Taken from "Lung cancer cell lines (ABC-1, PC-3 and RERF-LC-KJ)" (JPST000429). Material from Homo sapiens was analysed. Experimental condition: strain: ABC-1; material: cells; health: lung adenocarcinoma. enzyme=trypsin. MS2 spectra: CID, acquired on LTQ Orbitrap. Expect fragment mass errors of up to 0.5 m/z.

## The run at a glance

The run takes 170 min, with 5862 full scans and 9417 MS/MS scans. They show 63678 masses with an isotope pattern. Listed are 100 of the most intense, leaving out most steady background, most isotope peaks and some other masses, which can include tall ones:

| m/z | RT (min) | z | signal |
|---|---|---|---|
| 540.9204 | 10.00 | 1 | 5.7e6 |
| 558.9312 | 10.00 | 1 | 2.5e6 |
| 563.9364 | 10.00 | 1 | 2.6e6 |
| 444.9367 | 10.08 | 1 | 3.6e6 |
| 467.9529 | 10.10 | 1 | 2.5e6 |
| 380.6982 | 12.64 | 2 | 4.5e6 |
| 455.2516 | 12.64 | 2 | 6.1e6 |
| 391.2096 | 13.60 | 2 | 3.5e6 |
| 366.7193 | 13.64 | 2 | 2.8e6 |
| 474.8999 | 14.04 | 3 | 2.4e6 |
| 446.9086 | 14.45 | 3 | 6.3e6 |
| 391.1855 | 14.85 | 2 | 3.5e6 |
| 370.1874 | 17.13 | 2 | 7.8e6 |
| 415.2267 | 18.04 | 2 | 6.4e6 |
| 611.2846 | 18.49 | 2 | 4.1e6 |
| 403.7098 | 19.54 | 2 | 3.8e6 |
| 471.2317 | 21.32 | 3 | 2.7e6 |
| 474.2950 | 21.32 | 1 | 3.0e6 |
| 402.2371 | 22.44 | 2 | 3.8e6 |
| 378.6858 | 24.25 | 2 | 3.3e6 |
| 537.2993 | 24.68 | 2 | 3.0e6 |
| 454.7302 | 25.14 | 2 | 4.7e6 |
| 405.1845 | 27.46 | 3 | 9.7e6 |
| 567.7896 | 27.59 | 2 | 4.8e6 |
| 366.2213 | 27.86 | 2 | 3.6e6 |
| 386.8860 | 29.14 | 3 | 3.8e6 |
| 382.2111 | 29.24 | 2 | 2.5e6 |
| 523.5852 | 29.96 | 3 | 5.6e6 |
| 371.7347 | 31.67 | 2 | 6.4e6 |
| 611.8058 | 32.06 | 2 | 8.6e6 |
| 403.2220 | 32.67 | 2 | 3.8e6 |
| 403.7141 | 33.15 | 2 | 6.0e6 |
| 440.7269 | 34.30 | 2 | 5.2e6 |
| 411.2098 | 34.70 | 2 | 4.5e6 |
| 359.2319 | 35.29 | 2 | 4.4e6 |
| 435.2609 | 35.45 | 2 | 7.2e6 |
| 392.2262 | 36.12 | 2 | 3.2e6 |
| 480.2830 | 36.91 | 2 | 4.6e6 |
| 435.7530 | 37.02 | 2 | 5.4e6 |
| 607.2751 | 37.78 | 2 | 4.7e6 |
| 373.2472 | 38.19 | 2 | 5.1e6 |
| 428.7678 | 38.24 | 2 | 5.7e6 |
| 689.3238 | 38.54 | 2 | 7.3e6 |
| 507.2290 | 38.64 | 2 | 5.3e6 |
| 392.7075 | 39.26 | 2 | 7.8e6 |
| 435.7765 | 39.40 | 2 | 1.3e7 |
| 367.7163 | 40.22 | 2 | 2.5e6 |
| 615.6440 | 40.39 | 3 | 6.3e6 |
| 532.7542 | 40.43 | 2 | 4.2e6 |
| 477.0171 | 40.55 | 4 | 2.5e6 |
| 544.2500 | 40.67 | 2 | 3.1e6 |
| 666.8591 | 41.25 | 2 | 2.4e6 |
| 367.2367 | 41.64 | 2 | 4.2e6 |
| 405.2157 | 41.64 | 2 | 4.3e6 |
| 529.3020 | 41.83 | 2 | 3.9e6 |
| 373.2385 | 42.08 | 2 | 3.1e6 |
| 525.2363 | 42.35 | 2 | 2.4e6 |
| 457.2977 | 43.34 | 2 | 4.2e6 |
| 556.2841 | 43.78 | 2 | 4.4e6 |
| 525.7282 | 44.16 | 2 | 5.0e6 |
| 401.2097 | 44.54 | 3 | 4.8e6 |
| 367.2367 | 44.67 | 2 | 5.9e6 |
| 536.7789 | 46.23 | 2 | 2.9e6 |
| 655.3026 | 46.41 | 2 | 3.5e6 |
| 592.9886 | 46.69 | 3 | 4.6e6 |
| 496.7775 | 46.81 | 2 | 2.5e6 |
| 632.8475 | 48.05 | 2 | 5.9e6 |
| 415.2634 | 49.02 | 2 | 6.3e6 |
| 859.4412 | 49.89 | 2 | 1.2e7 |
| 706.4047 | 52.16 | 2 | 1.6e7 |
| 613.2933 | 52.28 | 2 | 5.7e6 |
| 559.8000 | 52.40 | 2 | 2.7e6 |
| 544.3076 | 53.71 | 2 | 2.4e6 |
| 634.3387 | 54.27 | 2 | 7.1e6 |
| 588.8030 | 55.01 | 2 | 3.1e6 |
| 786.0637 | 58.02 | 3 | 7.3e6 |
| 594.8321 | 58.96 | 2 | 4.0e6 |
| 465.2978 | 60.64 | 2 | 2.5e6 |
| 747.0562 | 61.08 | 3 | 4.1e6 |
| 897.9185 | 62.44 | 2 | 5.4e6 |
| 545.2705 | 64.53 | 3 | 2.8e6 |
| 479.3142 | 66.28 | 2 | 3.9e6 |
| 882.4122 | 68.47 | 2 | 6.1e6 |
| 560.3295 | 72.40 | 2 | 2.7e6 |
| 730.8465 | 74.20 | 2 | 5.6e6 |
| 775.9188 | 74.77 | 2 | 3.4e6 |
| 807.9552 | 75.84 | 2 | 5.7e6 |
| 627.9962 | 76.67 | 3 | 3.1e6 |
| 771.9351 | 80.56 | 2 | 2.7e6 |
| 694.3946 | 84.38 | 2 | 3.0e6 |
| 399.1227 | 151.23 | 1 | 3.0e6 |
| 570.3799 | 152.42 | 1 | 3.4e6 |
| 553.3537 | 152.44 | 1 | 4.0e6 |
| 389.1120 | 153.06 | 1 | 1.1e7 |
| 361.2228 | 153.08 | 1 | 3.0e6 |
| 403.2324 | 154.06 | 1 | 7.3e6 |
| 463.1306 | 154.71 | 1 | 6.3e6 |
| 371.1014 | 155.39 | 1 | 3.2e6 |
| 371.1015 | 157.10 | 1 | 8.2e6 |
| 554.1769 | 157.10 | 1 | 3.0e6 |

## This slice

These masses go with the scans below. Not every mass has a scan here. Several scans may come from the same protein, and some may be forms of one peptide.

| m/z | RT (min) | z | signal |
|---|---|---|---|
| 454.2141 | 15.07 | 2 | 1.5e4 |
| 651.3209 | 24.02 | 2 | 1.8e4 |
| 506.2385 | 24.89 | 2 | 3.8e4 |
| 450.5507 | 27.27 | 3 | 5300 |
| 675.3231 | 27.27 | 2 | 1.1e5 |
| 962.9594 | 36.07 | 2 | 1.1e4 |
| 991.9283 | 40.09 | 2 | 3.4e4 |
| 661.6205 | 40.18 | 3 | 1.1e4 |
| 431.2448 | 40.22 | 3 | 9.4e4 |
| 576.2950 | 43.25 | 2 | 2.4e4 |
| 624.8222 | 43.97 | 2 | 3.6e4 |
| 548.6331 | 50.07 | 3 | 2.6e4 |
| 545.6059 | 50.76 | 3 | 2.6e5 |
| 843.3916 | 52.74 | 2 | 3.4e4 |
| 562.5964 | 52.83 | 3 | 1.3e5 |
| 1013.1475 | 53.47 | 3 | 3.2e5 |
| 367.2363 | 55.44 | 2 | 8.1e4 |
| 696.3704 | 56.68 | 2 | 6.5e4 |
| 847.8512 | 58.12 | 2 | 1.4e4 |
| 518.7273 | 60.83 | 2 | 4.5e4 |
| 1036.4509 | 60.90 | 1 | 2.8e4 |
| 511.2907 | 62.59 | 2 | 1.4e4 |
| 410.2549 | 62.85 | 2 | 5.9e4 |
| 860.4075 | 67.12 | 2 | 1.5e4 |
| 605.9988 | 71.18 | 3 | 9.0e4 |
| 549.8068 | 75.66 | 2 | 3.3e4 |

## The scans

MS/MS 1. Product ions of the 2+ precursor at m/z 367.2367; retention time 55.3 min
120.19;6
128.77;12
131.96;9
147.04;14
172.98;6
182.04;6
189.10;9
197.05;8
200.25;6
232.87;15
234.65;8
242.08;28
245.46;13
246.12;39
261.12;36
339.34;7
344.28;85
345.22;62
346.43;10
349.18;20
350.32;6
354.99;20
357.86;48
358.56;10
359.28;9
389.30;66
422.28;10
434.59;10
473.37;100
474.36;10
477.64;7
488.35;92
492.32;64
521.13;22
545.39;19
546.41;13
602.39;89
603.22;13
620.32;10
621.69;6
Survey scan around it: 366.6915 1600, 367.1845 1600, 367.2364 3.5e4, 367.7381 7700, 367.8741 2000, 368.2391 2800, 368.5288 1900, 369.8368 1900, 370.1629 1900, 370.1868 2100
First choice: KIFVGGI, weak; alternatively KLFVGGI, weak; alternatively KLFVGGL, very weak
The sequence fits with Ile and with Leu.
From: Heterogeneous nuclear ribonucleoproteins A2/B1 (HNRNPA2B1, P22626) (or a close relative)
Marked peaks (best match): 120.19 [imm F]; 189.10 [y(2)+]; 242.08 [b(2)+]; 246.12 [y(3)+]; 345.22 [y(4)+]; 389.30 [b(3)+]; 488.35 [b(4)+]; 492.32 [y(5)+]; 545.39 [b(5)+]; 602.39 [b(6)+]; 603.22 [b(6)+ M+1]

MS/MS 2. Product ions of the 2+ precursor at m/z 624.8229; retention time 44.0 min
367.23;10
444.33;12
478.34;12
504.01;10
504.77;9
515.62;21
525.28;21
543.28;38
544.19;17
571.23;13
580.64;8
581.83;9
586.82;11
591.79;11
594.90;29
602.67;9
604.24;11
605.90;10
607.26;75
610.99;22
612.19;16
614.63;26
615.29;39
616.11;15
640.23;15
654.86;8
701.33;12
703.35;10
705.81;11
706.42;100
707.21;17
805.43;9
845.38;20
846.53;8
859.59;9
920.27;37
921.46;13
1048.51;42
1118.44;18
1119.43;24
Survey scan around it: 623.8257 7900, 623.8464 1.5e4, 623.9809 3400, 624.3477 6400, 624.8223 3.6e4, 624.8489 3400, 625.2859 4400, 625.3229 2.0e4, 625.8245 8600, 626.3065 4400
First choice: VTGADVPMPYAK, very strong
From: Pyruvate dehydrogenase E1 component subunit beta, mitochondrial (PDHB, P11177)
Marked peaks: 444.33 [b(5)+]; 478.34 [y(4)+]; 525.28 [b(6)-H2O+]; 543.28 [b(6)+]; 544.19 [b(6)+ M+1]; 640.23 [b(7)+]; 706.42 [y(6)+]; 805.43 [y(7)+]; 920.27 [y(8)+]; 921.46 [y(8)+ M+1]; 1048.51 [y(10)+]

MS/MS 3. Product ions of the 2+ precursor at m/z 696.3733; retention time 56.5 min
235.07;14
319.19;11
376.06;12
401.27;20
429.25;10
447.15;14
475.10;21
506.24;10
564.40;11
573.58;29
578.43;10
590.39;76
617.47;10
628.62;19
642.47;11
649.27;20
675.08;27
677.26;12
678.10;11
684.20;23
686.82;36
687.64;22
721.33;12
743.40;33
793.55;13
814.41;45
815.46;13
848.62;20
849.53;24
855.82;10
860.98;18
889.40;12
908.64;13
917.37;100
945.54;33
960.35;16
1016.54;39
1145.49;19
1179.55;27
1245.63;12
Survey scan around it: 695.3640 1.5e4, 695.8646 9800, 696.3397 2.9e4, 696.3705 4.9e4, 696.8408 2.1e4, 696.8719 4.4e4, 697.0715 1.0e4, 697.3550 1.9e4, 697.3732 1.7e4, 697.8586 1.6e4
First choice: LVYVC[+71.0371]DPVLGDK, strong
From: Pyridoxal kinase (PDXK, O00764)
Marked peaks: 319.19 [y(3)+]; 376.06 [b(3)+]; 447.15 [a(4)+]; 475.10 [b(4)+]; 590.39 [y(10)++]; 649.27 [b(5)+]; 743.40 [y(7)+]; 917.37 [y(8)+]; 960.35 [b(8)+]; 1016.54 [y(9)+]; 1179.55 [y(10)+]; 1245.63 [b(11)+]

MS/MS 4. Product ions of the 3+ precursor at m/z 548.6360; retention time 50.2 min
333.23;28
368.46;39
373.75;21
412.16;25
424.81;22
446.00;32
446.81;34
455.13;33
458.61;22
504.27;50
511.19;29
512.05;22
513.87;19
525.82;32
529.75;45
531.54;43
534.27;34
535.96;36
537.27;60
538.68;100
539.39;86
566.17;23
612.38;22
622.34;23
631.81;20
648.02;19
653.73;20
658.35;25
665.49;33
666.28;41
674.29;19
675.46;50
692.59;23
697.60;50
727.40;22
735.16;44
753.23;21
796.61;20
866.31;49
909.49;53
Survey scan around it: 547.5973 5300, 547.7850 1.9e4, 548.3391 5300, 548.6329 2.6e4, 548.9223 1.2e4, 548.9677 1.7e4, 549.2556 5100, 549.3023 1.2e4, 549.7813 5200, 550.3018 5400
First choice: HGGENVAAVLRAHGVR as its M+1 isotope, very weak; alternatively GIQGVAGNPGQPGIPGPK, very weak
More than one sequence is compatible with the scan.
From: 2-hydroxyacyl-CoA lyase 2 (ILVBL, A1L0T0), if the peptide is right
Marked peaks (best match): 333.23 [b(7)++]; 525.82 [y(10)++]; 539.39 [y(5)+]; 631.81 [y(12)++]; 648.02 [b(13)-H2O++]; 665.49 [b(7)+]; 735.16 [b(15)++]; 753.23 [y(15)++]

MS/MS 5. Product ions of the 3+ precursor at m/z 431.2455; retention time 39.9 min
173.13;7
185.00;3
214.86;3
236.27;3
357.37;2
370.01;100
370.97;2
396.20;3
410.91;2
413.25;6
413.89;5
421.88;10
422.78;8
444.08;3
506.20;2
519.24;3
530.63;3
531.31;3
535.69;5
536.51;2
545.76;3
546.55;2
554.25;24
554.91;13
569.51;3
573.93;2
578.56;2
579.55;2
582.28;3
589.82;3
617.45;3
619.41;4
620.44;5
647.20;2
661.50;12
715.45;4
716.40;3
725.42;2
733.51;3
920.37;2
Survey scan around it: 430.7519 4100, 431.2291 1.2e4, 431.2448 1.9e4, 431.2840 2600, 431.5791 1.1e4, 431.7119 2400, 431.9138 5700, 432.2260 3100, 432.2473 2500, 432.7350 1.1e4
First choice: QKKSAFGSSVPR, strong
From: Sperm-tail PG-rich repeat-containing protein 2 (STPG2, Q8N412)
Marked peaks: 410.91 [y(8)++]; 582.28 [y(11)++]

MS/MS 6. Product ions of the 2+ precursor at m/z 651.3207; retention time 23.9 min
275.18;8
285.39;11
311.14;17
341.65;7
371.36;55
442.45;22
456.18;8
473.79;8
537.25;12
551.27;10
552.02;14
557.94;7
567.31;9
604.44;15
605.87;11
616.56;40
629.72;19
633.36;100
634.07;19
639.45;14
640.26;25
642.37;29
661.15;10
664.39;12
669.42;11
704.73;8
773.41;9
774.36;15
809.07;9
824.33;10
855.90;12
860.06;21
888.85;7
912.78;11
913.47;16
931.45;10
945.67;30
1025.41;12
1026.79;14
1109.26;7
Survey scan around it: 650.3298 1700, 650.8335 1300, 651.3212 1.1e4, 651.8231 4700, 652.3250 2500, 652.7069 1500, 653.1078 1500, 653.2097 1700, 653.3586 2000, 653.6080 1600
First choice: EAGVGNGTC[+71.0371]APVR, strong
From: m7GpppX diphosphatase (DCPS, Q96C86)
Marked peaks: 371.36 [y(3)+]; 442.45 [y(4)+]; 567.31 [b(7)-H2O+]; 616.56 [y(5)+]; 642.37 [parent-H2O++]; 669.42 [b(8)-NH3+]; 774.36 [y(7)+]; 913.47 [b(10)-H2O+]; 931.45 [b(10)+]; 945.67 [y(9)+]

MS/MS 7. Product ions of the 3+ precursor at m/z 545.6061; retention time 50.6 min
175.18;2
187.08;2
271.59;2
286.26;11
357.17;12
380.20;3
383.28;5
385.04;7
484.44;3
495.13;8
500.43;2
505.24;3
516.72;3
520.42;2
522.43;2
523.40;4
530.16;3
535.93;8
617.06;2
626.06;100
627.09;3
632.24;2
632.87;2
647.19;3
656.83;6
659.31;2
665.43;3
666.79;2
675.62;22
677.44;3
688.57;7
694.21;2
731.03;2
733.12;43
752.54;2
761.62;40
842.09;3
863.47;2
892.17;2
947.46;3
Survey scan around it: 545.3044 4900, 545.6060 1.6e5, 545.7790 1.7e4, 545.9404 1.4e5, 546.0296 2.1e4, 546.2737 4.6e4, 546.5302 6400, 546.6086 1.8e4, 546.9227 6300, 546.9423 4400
First choice: LGDVYVNDAFGTAHR, very strong
From: Phosphoglycerate kinase 1 (PGK1, P00558) (or a close relative)
Marked peaks: 175.18 [y(1)+]; 286.26 [b(3)+]; 357.17 [a(4)+ or y(10)-H2O+++]; 380.20 [y(7)++]; 383.28 [y(3)+]; 484.44 [y(4)+]; 495.13 [y(9)++]; 523.40 [y(5)-H2O+]; 617.06 [y(11)-H2O++]; 626.06 [y(11)++]; 675.62 [y(12)++]; 688.57 [y(6)+]; 731.03 [b(14)++]; 733.12 [y(13)++]; 761.62 [y(14)++]; 947.46 [b(9)+]

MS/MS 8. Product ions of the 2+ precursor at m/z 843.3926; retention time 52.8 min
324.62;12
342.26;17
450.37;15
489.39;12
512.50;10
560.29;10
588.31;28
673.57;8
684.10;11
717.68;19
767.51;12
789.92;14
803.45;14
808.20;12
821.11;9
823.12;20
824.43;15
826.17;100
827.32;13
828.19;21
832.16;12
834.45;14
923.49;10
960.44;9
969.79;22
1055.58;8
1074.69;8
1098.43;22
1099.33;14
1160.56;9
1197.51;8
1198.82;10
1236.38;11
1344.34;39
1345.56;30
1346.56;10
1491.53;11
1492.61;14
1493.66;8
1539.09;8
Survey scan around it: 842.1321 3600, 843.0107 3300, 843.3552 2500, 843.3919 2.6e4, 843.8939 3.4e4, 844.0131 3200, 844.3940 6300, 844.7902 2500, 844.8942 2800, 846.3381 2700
First choice: GHFFVEDQIYC[+71.0371]EK, strong
From: PDZ and LIM domain protein 1 (PDLIM1, O00151)
Marked peaks: 342.26 [b(3)+]; 450.37 [y(3)+]; 489.39 [b(4)+]; 560.29 [a(5)+]; 588.31 [b(5)+]; 832.16 [b(7)+]; 834.45 [parent-H2O++]; 960.44 [b(8)+]; 1055.58 [b(9)-H2O+]; 1098.43 [y(8)+]; 1099.33 [y(8)+ M+1]; 1197.51 [y(9)+]; 1236.38 [b(10)+]; 1344.34 [y(10)+]; 1491.53 [y(11)+]

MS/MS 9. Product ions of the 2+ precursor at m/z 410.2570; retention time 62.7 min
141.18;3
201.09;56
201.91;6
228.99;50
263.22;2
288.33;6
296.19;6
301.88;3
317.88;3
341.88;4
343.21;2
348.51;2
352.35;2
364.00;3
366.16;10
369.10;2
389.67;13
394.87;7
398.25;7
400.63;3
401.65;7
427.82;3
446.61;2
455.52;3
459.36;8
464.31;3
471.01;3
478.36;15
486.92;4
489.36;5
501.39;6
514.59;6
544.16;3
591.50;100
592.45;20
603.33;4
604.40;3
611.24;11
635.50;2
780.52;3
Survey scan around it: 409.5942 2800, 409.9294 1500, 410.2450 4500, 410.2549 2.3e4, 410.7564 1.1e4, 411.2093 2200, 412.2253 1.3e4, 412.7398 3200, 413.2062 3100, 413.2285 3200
First choice: DIIFAIK, very weak
From: Pyruvate dehydrogenase E1 component subunit beta, mitochondrial (PDHB, P11177) (or a close relative), if the peptide is right
Marked peaks: 201.09 [a(2)+]; 228.99 [b(2)+]; 478.36 [y(4)+]; 489.36 [b(4)+]; 591.50 [y(5)+]; 592.45 [y(5)+ M+1]

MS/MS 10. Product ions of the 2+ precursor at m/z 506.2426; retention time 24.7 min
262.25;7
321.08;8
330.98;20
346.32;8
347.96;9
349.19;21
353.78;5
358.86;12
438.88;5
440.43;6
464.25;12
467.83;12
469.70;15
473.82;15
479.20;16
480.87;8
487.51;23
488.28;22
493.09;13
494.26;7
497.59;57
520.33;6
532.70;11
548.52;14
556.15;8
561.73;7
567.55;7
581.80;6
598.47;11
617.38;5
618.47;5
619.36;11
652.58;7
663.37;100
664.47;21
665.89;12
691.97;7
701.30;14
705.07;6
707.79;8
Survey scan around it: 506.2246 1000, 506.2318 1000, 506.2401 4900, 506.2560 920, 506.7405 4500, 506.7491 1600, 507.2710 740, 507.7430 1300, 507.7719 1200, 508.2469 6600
First choice: SSSSLGSGSSR, strong
From: Lysine-specific demethylase 4A (KDM4A, O75164)
Marked peaks: 321.08 [a(4)+]; 349.19 [b(4)+ or y(3)+]; 497.59 [parent-H2O++]; 663.37 [y(7)+]; 664.47 [y(7)+ M+1]

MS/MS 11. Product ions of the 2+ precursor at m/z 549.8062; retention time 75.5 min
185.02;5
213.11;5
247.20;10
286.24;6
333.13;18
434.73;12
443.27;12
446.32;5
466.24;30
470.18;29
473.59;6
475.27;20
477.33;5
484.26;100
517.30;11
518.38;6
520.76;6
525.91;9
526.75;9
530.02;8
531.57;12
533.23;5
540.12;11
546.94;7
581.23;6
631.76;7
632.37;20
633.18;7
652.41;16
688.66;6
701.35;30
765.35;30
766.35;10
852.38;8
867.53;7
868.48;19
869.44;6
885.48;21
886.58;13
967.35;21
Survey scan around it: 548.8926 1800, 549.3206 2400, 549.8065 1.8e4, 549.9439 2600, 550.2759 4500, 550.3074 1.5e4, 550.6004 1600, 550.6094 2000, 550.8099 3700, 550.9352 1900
First choice: VLPGVDALSN[Deamidated]I, moderate; alternatively VLPGVDALSNI as its M+1 isotope, very weak
The extra dalton could be deamidation or an isotope peak.
From: Phosphoglycerate kinase 1 (PGK1, P00558)
Marked peaks (best match): 185.02 [a(2)+]; 213.11 [b(2)+]; 247.20 [y(2)+]; 466.24 [b(5)+]; 581.23 [b(6)+]; 652.41 [b(7)+]; 765.35 [b(8)+]; 766.35 [b(8)+ M+1]; 852.38 [b(9)+]; 868.48 [y(9)-H2O+]; 967.35 [b(10)+]

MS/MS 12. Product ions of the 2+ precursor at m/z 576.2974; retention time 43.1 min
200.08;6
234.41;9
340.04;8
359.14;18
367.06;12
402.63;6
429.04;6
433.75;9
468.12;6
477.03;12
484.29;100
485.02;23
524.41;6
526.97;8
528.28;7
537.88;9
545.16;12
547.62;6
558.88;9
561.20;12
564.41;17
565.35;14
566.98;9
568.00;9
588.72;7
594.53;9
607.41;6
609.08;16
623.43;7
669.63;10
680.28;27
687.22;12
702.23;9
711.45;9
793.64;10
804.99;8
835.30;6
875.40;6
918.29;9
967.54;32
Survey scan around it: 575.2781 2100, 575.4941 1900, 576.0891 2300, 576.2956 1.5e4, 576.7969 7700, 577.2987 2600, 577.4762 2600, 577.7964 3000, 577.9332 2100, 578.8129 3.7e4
First choice: AIC[+71.0371]IDPAYSK, strong
From: Small glutamine-rich tetratricopeptide repeat-containing protein alpha (SGTA, O43765)
Marked peaks: 234.41 [y(2)+]; 359.14 [b(3)+]; 468.12 [y(4)+]; 484.29 [y(8)++]; 680.28 [y(6)+]; 793.64 [y(7)+]; 918.29 [b(8)+]; 967.54 [y(8)+]

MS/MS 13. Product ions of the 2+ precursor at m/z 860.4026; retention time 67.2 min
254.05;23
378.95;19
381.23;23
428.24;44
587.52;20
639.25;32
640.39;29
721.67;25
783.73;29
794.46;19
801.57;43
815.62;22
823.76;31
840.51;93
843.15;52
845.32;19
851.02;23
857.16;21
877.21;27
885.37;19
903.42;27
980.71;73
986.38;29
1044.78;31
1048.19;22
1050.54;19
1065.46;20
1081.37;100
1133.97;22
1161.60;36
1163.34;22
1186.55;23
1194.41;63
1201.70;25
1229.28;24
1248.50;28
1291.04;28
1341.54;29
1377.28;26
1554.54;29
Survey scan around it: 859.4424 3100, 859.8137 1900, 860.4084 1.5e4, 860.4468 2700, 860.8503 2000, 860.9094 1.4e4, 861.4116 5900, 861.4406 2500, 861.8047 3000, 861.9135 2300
First choice: GFC[+71.0371]FITYTDEEPVK, strong
From: Heterogeneous nuclear ribonucleoprotein D-like (HNRNPDL, O14979)
Marked peaks: 378.95 [b(3)+]; 639.25 [b(5)+]; 885.37 [b(7)-H2O+]; 903.42 [b(7)+]; 980.71 [y(8)+]; 986.38 [b(8)-H2O+]; 1081.37 [y(9)+]; 1194.41 [y(10)+]; 1248.50 [b(10)+]; 1341.54 [y(11)+]; 1377.28 [b(11)+]

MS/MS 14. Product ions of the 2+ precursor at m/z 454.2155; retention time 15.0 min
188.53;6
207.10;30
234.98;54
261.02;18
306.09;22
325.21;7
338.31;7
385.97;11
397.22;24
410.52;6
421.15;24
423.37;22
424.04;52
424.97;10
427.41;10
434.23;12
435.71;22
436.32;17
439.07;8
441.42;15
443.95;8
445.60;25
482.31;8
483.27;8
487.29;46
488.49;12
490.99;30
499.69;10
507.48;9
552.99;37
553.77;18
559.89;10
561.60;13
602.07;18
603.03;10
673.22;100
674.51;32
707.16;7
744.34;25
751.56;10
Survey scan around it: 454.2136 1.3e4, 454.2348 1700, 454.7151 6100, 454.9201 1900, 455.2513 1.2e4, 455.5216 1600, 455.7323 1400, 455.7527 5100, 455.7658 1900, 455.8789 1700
First choice: YAADPQDK, very strong
From: Deoxynucleotidyltransferase terminal-interacting protein 1 (DNTTIP1, Q9H147)
Marked peaks: 207.10 [a(2)+]; 234.98 [b(2)+]; 306.09 [b(3)+]; 421.15 [b(4)+]; 487.29 [y(4)+]; 602.07 [y(5)+]; 673.22 [y(6)+]; 744.34 [y(7)+]

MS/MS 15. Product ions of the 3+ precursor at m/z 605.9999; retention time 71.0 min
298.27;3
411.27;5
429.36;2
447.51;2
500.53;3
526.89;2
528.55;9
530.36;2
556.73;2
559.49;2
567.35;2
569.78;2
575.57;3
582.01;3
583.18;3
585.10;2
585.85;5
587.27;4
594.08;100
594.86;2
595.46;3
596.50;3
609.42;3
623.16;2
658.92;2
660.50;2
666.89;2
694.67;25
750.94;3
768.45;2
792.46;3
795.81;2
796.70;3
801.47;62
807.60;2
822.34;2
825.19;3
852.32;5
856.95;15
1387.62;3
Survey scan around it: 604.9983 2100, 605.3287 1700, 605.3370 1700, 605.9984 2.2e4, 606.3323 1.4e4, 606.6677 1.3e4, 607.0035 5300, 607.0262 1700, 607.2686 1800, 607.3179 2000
First choice: AGAAGTAEATARLNVFAKP, moderate
From: Basal cell adhesion molecule (BCAM, P50895), if the peptide is right
Marked peaks: 298.27 [y(3)-NH3+]; 411.27 [b(6)-H2O+]; 429.36 [b(6)+]; 500.53 [b(7)+]; 594.08 [y(11)++]; 694.67 [y(13)++]; 801.47 [b(10)+]

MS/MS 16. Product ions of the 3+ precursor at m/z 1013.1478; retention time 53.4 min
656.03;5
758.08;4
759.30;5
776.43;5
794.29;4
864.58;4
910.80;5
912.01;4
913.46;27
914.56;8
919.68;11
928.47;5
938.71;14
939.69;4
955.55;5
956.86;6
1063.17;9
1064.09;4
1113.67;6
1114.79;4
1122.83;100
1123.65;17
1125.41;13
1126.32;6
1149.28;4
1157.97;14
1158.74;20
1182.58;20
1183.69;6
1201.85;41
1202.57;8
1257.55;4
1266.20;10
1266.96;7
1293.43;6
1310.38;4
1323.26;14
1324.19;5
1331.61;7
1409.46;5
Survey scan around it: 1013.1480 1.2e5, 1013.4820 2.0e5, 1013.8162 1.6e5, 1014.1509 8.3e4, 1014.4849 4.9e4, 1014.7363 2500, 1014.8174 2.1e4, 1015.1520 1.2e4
First choice: no reliable match

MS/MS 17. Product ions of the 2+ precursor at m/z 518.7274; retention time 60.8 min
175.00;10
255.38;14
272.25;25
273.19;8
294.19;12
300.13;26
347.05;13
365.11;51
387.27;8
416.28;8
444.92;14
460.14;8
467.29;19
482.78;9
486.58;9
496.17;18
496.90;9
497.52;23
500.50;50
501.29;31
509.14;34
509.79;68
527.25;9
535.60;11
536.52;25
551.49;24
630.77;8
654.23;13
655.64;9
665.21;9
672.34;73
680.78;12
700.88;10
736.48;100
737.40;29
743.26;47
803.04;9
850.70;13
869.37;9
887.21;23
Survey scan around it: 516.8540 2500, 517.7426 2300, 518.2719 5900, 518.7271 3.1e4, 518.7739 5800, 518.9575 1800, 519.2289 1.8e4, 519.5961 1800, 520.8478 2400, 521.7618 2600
First choice: ELENWAGSM, very strong
From: Charged multivesicular body protein 4b (CHMP4B, Q9H444)
Marked peaks: 294.19 [y(3)+]; 347.05 [y(4)-H2O+]; 365.11 [y(4)+]; 509.79 [parent-H2O++]; 654.23 [b(5)-H2O+]; 665.21 [y(6)+]; 672.34 [b(5)+]; 743.26 [b(6)+]; 869.37 [b(8)-H2O+]; 887.21 [b(8)+]

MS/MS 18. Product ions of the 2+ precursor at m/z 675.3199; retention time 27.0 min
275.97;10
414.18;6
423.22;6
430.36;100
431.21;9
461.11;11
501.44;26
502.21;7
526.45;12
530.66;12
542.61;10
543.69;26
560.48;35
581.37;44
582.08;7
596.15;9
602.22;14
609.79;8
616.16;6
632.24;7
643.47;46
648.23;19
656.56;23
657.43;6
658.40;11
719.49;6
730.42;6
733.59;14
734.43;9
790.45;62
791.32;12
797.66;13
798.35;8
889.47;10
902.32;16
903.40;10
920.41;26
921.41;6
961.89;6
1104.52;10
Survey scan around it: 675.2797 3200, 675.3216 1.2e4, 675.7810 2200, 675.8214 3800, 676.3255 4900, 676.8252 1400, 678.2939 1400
First choice: C[+71.0371]ASQVGMTAPGTR, strong
From: Calponin-2 (CNN2, Q99439)
Marked peaks: 275.97 [y(2)+]; 430.36 [y(4)+]; 431.21 [y(4)+ M+1]; 461.11 [b(4)+]; 501.44 [y(5)+]; 560.48 [b(5)+]; 602.22 [y(6)+]; 730.42 [b(7)-H2O+]; 733.59 [y(7)+]; 790.45 [y(8)+]; 791.32 [y(8)+ M+1]; 889.47 [y(9)+]; 902.32 [b(9)-H2O+]; 920.41 [b(9)+]; 921.41 [b(9)+ M+1]; 1104.52 [y(11)+]

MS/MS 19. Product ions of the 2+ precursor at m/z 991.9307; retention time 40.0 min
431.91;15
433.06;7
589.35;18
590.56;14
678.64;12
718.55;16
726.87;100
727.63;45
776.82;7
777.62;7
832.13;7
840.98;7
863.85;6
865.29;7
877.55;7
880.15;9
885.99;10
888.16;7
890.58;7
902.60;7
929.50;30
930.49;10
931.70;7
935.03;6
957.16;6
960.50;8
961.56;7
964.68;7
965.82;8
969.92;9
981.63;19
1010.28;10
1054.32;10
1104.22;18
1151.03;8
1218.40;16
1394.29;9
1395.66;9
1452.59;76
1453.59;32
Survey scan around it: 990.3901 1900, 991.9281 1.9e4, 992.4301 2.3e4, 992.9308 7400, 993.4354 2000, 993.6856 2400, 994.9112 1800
First choice: [+42.0106]-MEEVPHDC[+71.0371]PGADSAQAGR, strong
From: Cytosolic Fe-S cluster assembly factor NUBP1 (NUBP1, P53384)
Marked peaks: 431.91 [b(3)+]; 589.35 [y(6)+]; 678.64 [y(13)++]; 726.87 [y(14)++]; 880.15 [b(7)+]; 929.50 [y(10)+]; 930.49 [y(10)+ M+1]; 1054.32 [b(8)+]; 1218.40 [y(12)+]; 1394.29 [b(12)+]; 1452.59 [y(14)+]; 1453.59 [y(14)+ M+1]

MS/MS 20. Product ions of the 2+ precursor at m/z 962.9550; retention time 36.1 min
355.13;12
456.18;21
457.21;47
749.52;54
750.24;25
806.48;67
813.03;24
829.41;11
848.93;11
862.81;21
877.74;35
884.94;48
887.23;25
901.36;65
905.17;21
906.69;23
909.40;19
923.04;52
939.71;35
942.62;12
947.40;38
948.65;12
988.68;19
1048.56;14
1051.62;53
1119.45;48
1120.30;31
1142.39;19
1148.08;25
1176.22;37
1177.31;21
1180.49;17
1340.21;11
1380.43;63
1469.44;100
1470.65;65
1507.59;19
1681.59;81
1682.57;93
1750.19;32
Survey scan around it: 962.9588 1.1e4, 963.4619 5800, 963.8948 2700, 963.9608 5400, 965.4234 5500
First choice: VTDTQEAEC[+71.0371]AGPPVPDPK, strong
From: Tetratricopeptide repeat protein 1 (TTC1, Q99614)
Marked peaks: 456.18 [y(4)+]; 749.52 [y(7)+]; 806.48 [y(8)+]; 862.81 [y(16)++]; 877.74 [y(9)+]; 1048.56 [b(9)+]; 1051.62 [y(10)+]; 1119.45 [b(10)+]; 1120.30 [b(10)+ M+1]; 1176.22 [b(11)+]; 1177.31 [b(11)+ M+1]; 1180.49 [y(11)+]; 1380.43 [y(13)+]; 1469.44 [b(14)+]; 1681.59 [b(16)+]; 1682.57 [b(16)+ M+1]

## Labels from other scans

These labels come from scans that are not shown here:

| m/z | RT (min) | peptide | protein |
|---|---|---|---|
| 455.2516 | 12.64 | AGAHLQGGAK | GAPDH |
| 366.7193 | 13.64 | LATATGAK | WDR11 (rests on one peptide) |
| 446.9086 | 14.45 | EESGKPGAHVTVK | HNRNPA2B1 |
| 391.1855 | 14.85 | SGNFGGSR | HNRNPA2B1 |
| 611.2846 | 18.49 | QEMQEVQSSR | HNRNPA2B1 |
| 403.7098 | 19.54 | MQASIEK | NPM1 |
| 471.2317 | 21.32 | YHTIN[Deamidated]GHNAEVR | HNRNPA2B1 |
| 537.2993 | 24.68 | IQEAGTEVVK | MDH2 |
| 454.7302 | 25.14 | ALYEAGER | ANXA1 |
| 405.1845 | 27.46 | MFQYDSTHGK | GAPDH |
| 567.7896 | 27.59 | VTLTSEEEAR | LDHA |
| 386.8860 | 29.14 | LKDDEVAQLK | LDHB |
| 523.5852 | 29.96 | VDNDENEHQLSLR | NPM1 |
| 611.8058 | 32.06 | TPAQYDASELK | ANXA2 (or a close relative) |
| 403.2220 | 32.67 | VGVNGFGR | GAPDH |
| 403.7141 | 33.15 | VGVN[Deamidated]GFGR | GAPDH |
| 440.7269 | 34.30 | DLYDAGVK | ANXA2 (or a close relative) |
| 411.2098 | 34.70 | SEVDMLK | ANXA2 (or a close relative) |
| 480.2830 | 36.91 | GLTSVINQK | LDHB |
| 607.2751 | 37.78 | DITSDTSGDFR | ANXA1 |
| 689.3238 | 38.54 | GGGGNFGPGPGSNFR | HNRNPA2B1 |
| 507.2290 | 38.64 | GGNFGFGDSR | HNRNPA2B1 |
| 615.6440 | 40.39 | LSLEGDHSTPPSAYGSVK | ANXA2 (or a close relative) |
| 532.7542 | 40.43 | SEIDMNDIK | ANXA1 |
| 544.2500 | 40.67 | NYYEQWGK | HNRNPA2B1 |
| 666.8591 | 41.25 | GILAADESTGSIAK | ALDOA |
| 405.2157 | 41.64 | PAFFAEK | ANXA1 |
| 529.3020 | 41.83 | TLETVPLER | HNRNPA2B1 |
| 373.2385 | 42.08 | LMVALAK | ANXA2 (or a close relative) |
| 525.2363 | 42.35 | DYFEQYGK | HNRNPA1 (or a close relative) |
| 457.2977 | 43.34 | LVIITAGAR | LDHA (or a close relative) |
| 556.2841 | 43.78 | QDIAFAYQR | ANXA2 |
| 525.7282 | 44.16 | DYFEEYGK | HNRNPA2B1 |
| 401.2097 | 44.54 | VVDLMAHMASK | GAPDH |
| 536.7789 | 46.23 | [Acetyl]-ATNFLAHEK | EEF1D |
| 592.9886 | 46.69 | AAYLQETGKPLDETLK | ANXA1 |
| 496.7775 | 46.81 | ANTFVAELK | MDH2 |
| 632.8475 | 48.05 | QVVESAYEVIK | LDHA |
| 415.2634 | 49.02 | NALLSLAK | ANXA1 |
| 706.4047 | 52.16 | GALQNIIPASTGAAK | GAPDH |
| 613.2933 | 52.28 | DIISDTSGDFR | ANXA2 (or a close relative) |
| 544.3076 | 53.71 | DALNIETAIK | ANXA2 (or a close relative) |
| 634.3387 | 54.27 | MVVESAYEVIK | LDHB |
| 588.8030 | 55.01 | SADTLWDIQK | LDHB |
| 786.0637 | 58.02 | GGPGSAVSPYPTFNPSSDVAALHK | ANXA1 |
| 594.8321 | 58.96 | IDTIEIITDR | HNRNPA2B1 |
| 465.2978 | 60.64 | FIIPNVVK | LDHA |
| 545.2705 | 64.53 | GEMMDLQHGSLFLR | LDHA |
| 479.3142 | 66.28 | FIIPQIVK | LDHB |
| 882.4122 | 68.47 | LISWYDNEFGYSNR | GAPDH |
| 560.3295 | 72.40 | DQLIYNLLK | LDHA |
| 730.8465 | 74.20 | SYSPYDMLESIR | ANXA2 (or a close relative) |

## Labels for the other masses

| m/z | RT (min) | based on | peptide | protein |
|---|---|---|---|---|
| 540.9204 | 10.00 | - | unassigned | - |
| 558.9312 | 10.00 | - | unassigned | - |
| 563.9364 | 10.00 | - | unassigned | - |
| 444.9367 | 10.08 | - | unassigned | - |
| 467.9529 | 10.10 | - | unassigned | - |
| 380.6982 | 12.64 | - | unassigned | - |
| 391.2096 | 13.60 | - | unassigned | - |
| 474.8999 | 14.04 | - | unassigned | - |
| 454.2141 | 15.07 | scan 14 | YAADPQDK | DNTTIP1 |
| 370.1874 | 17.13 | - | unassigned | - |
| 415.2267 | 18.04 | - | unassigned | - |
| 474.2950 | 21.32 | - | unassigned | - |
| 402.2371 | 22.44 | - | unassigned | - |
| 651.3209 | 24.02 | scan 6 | EAGVGNGTC[+71.0371]APVR | DCPS |
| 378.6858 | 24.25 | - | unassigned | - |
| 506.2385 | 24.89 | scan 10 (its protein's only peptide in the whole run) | SSSSLGSGSSR | KDM4A (rests on one peptide) |
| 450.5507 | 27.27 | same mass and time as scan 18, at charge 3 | C[+71.0371]ASQVGMTAPGTR | CNN2 |
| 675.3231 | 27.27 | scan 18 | C[+71.0371]ASQVGMTAPGTR | CNN2 |
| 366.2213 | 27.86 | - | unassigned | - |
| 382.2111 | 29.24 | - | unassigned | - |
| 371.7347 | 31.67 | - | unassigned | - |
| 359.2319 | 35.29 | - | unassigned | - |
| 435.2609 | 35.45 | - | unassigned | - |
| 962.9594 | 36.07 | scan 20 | VTDTQEAEC[+71.0371]AGPPVPDPK | TTC1 |
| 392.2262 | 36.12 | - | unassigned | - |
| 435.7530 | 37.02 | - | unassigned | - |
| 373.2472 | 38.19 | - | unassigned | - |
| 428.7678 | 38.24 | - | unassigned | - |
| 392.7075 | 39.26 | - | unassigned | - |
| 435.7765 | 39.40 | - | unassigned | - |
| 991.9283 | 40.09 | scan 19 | [+42.0106]-MEEVPHDC[+71.0371]PGADSAQAGR | NUBP1 |
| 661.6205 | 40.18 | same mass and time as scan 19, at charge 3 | [+42.0106]-MEEVPHDC[+71.0371]PGADSAQAGR | NUBP1 |
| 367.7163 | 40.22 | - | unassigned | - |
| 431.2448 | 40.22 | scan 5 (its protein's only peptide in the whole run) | QKKSAFGSSVPR | STPG2 (rests on one peptide) |
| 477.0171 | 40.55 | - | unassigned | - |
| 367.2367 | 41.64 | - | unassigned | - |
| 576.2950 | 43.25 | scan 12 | AIC[+71.0371]IDPAYSK | SGTA |
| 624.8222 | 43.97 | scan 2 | VTGADVPMPYAK | PDHB |
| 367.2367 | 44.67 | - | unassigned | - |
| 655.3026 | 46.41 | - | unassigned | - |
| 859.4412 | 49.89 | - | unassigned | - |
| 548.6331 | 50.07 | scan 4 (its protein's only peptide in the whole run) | HGGENVAAVLRAHGVR as its M+1 isotope (only a guess) | ILVBL, if the peptide is right (rests on one peptide) |
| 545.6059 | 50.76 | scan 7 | LGDVYVNDAFGTAHR | PGK1 (or a close relative) |
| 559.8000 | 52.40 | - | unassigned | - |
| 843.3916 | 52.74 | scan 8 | GHFFVEDQIYC[+71.0371]EK | PDLIM1 |
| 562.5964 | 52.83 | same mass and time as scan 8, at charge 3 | GHFFVEDQIYC[+71.0371]EK | PDLIM1 |
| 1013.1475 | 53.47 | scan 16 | unassigned | - |
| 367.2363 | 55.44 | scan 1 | KIFVGGI (I or L uncertain) | HNRNPA2B1 (or a close relative) |
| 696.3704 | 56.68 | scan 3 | LVYVC[+71.0371]DPVLGDK | PDXK |
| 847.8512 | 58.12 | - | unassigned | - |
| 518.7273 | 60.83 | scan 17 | ELENWAGSM | CHMP4B |
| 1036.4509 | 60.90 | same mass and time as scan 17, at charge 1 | ELENWAGSM | CHMP4B |
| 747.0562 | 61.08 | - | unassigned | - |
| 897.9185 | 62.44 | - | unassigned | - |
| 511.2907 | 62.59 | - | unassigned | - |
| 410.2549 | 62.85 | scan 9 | DIIFAIK (only a guess) | PDHB (or a close relative), if the peptide is right |
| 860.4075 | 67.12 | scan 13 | GFC[+71.0371]FITYTDEEPVK | HNRNPDL |
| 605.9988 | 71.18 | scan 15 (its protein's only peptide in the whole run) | AGAAGTAEATARLNVFAKP (uncertain) | BCAM, if the peptide is right (rests on one peptide) |
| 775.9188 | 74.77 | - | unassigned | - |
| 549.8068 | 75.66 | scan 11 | VLPGVDALSN[Deamidated]I (uncertain) | PGK1 |
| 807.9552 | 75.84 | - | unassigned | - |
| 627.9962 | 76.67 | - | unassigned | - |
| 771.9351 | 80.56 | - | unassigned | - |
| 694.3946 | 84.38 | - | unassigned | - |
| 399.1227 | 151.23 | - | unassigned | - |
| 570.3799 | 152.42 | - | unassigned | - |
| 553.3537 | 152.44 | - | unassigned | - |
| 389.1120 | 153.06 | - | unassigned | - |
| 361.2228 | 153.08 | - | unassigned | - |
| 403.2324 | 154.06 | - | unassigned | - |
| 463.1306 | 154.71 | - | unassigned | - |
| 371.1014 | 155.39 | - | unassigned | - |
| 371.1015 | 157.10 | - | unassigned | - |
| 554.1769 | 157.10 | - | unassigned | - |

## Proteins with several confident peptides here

- Scans 7 and 11: 2 peptides of Phosphoglycerate kinase 1 (PGK1, P00558). These scans cover residues 157-171 and 407-417 of its 417 residues. 1 of the peptides could also come from a close relative.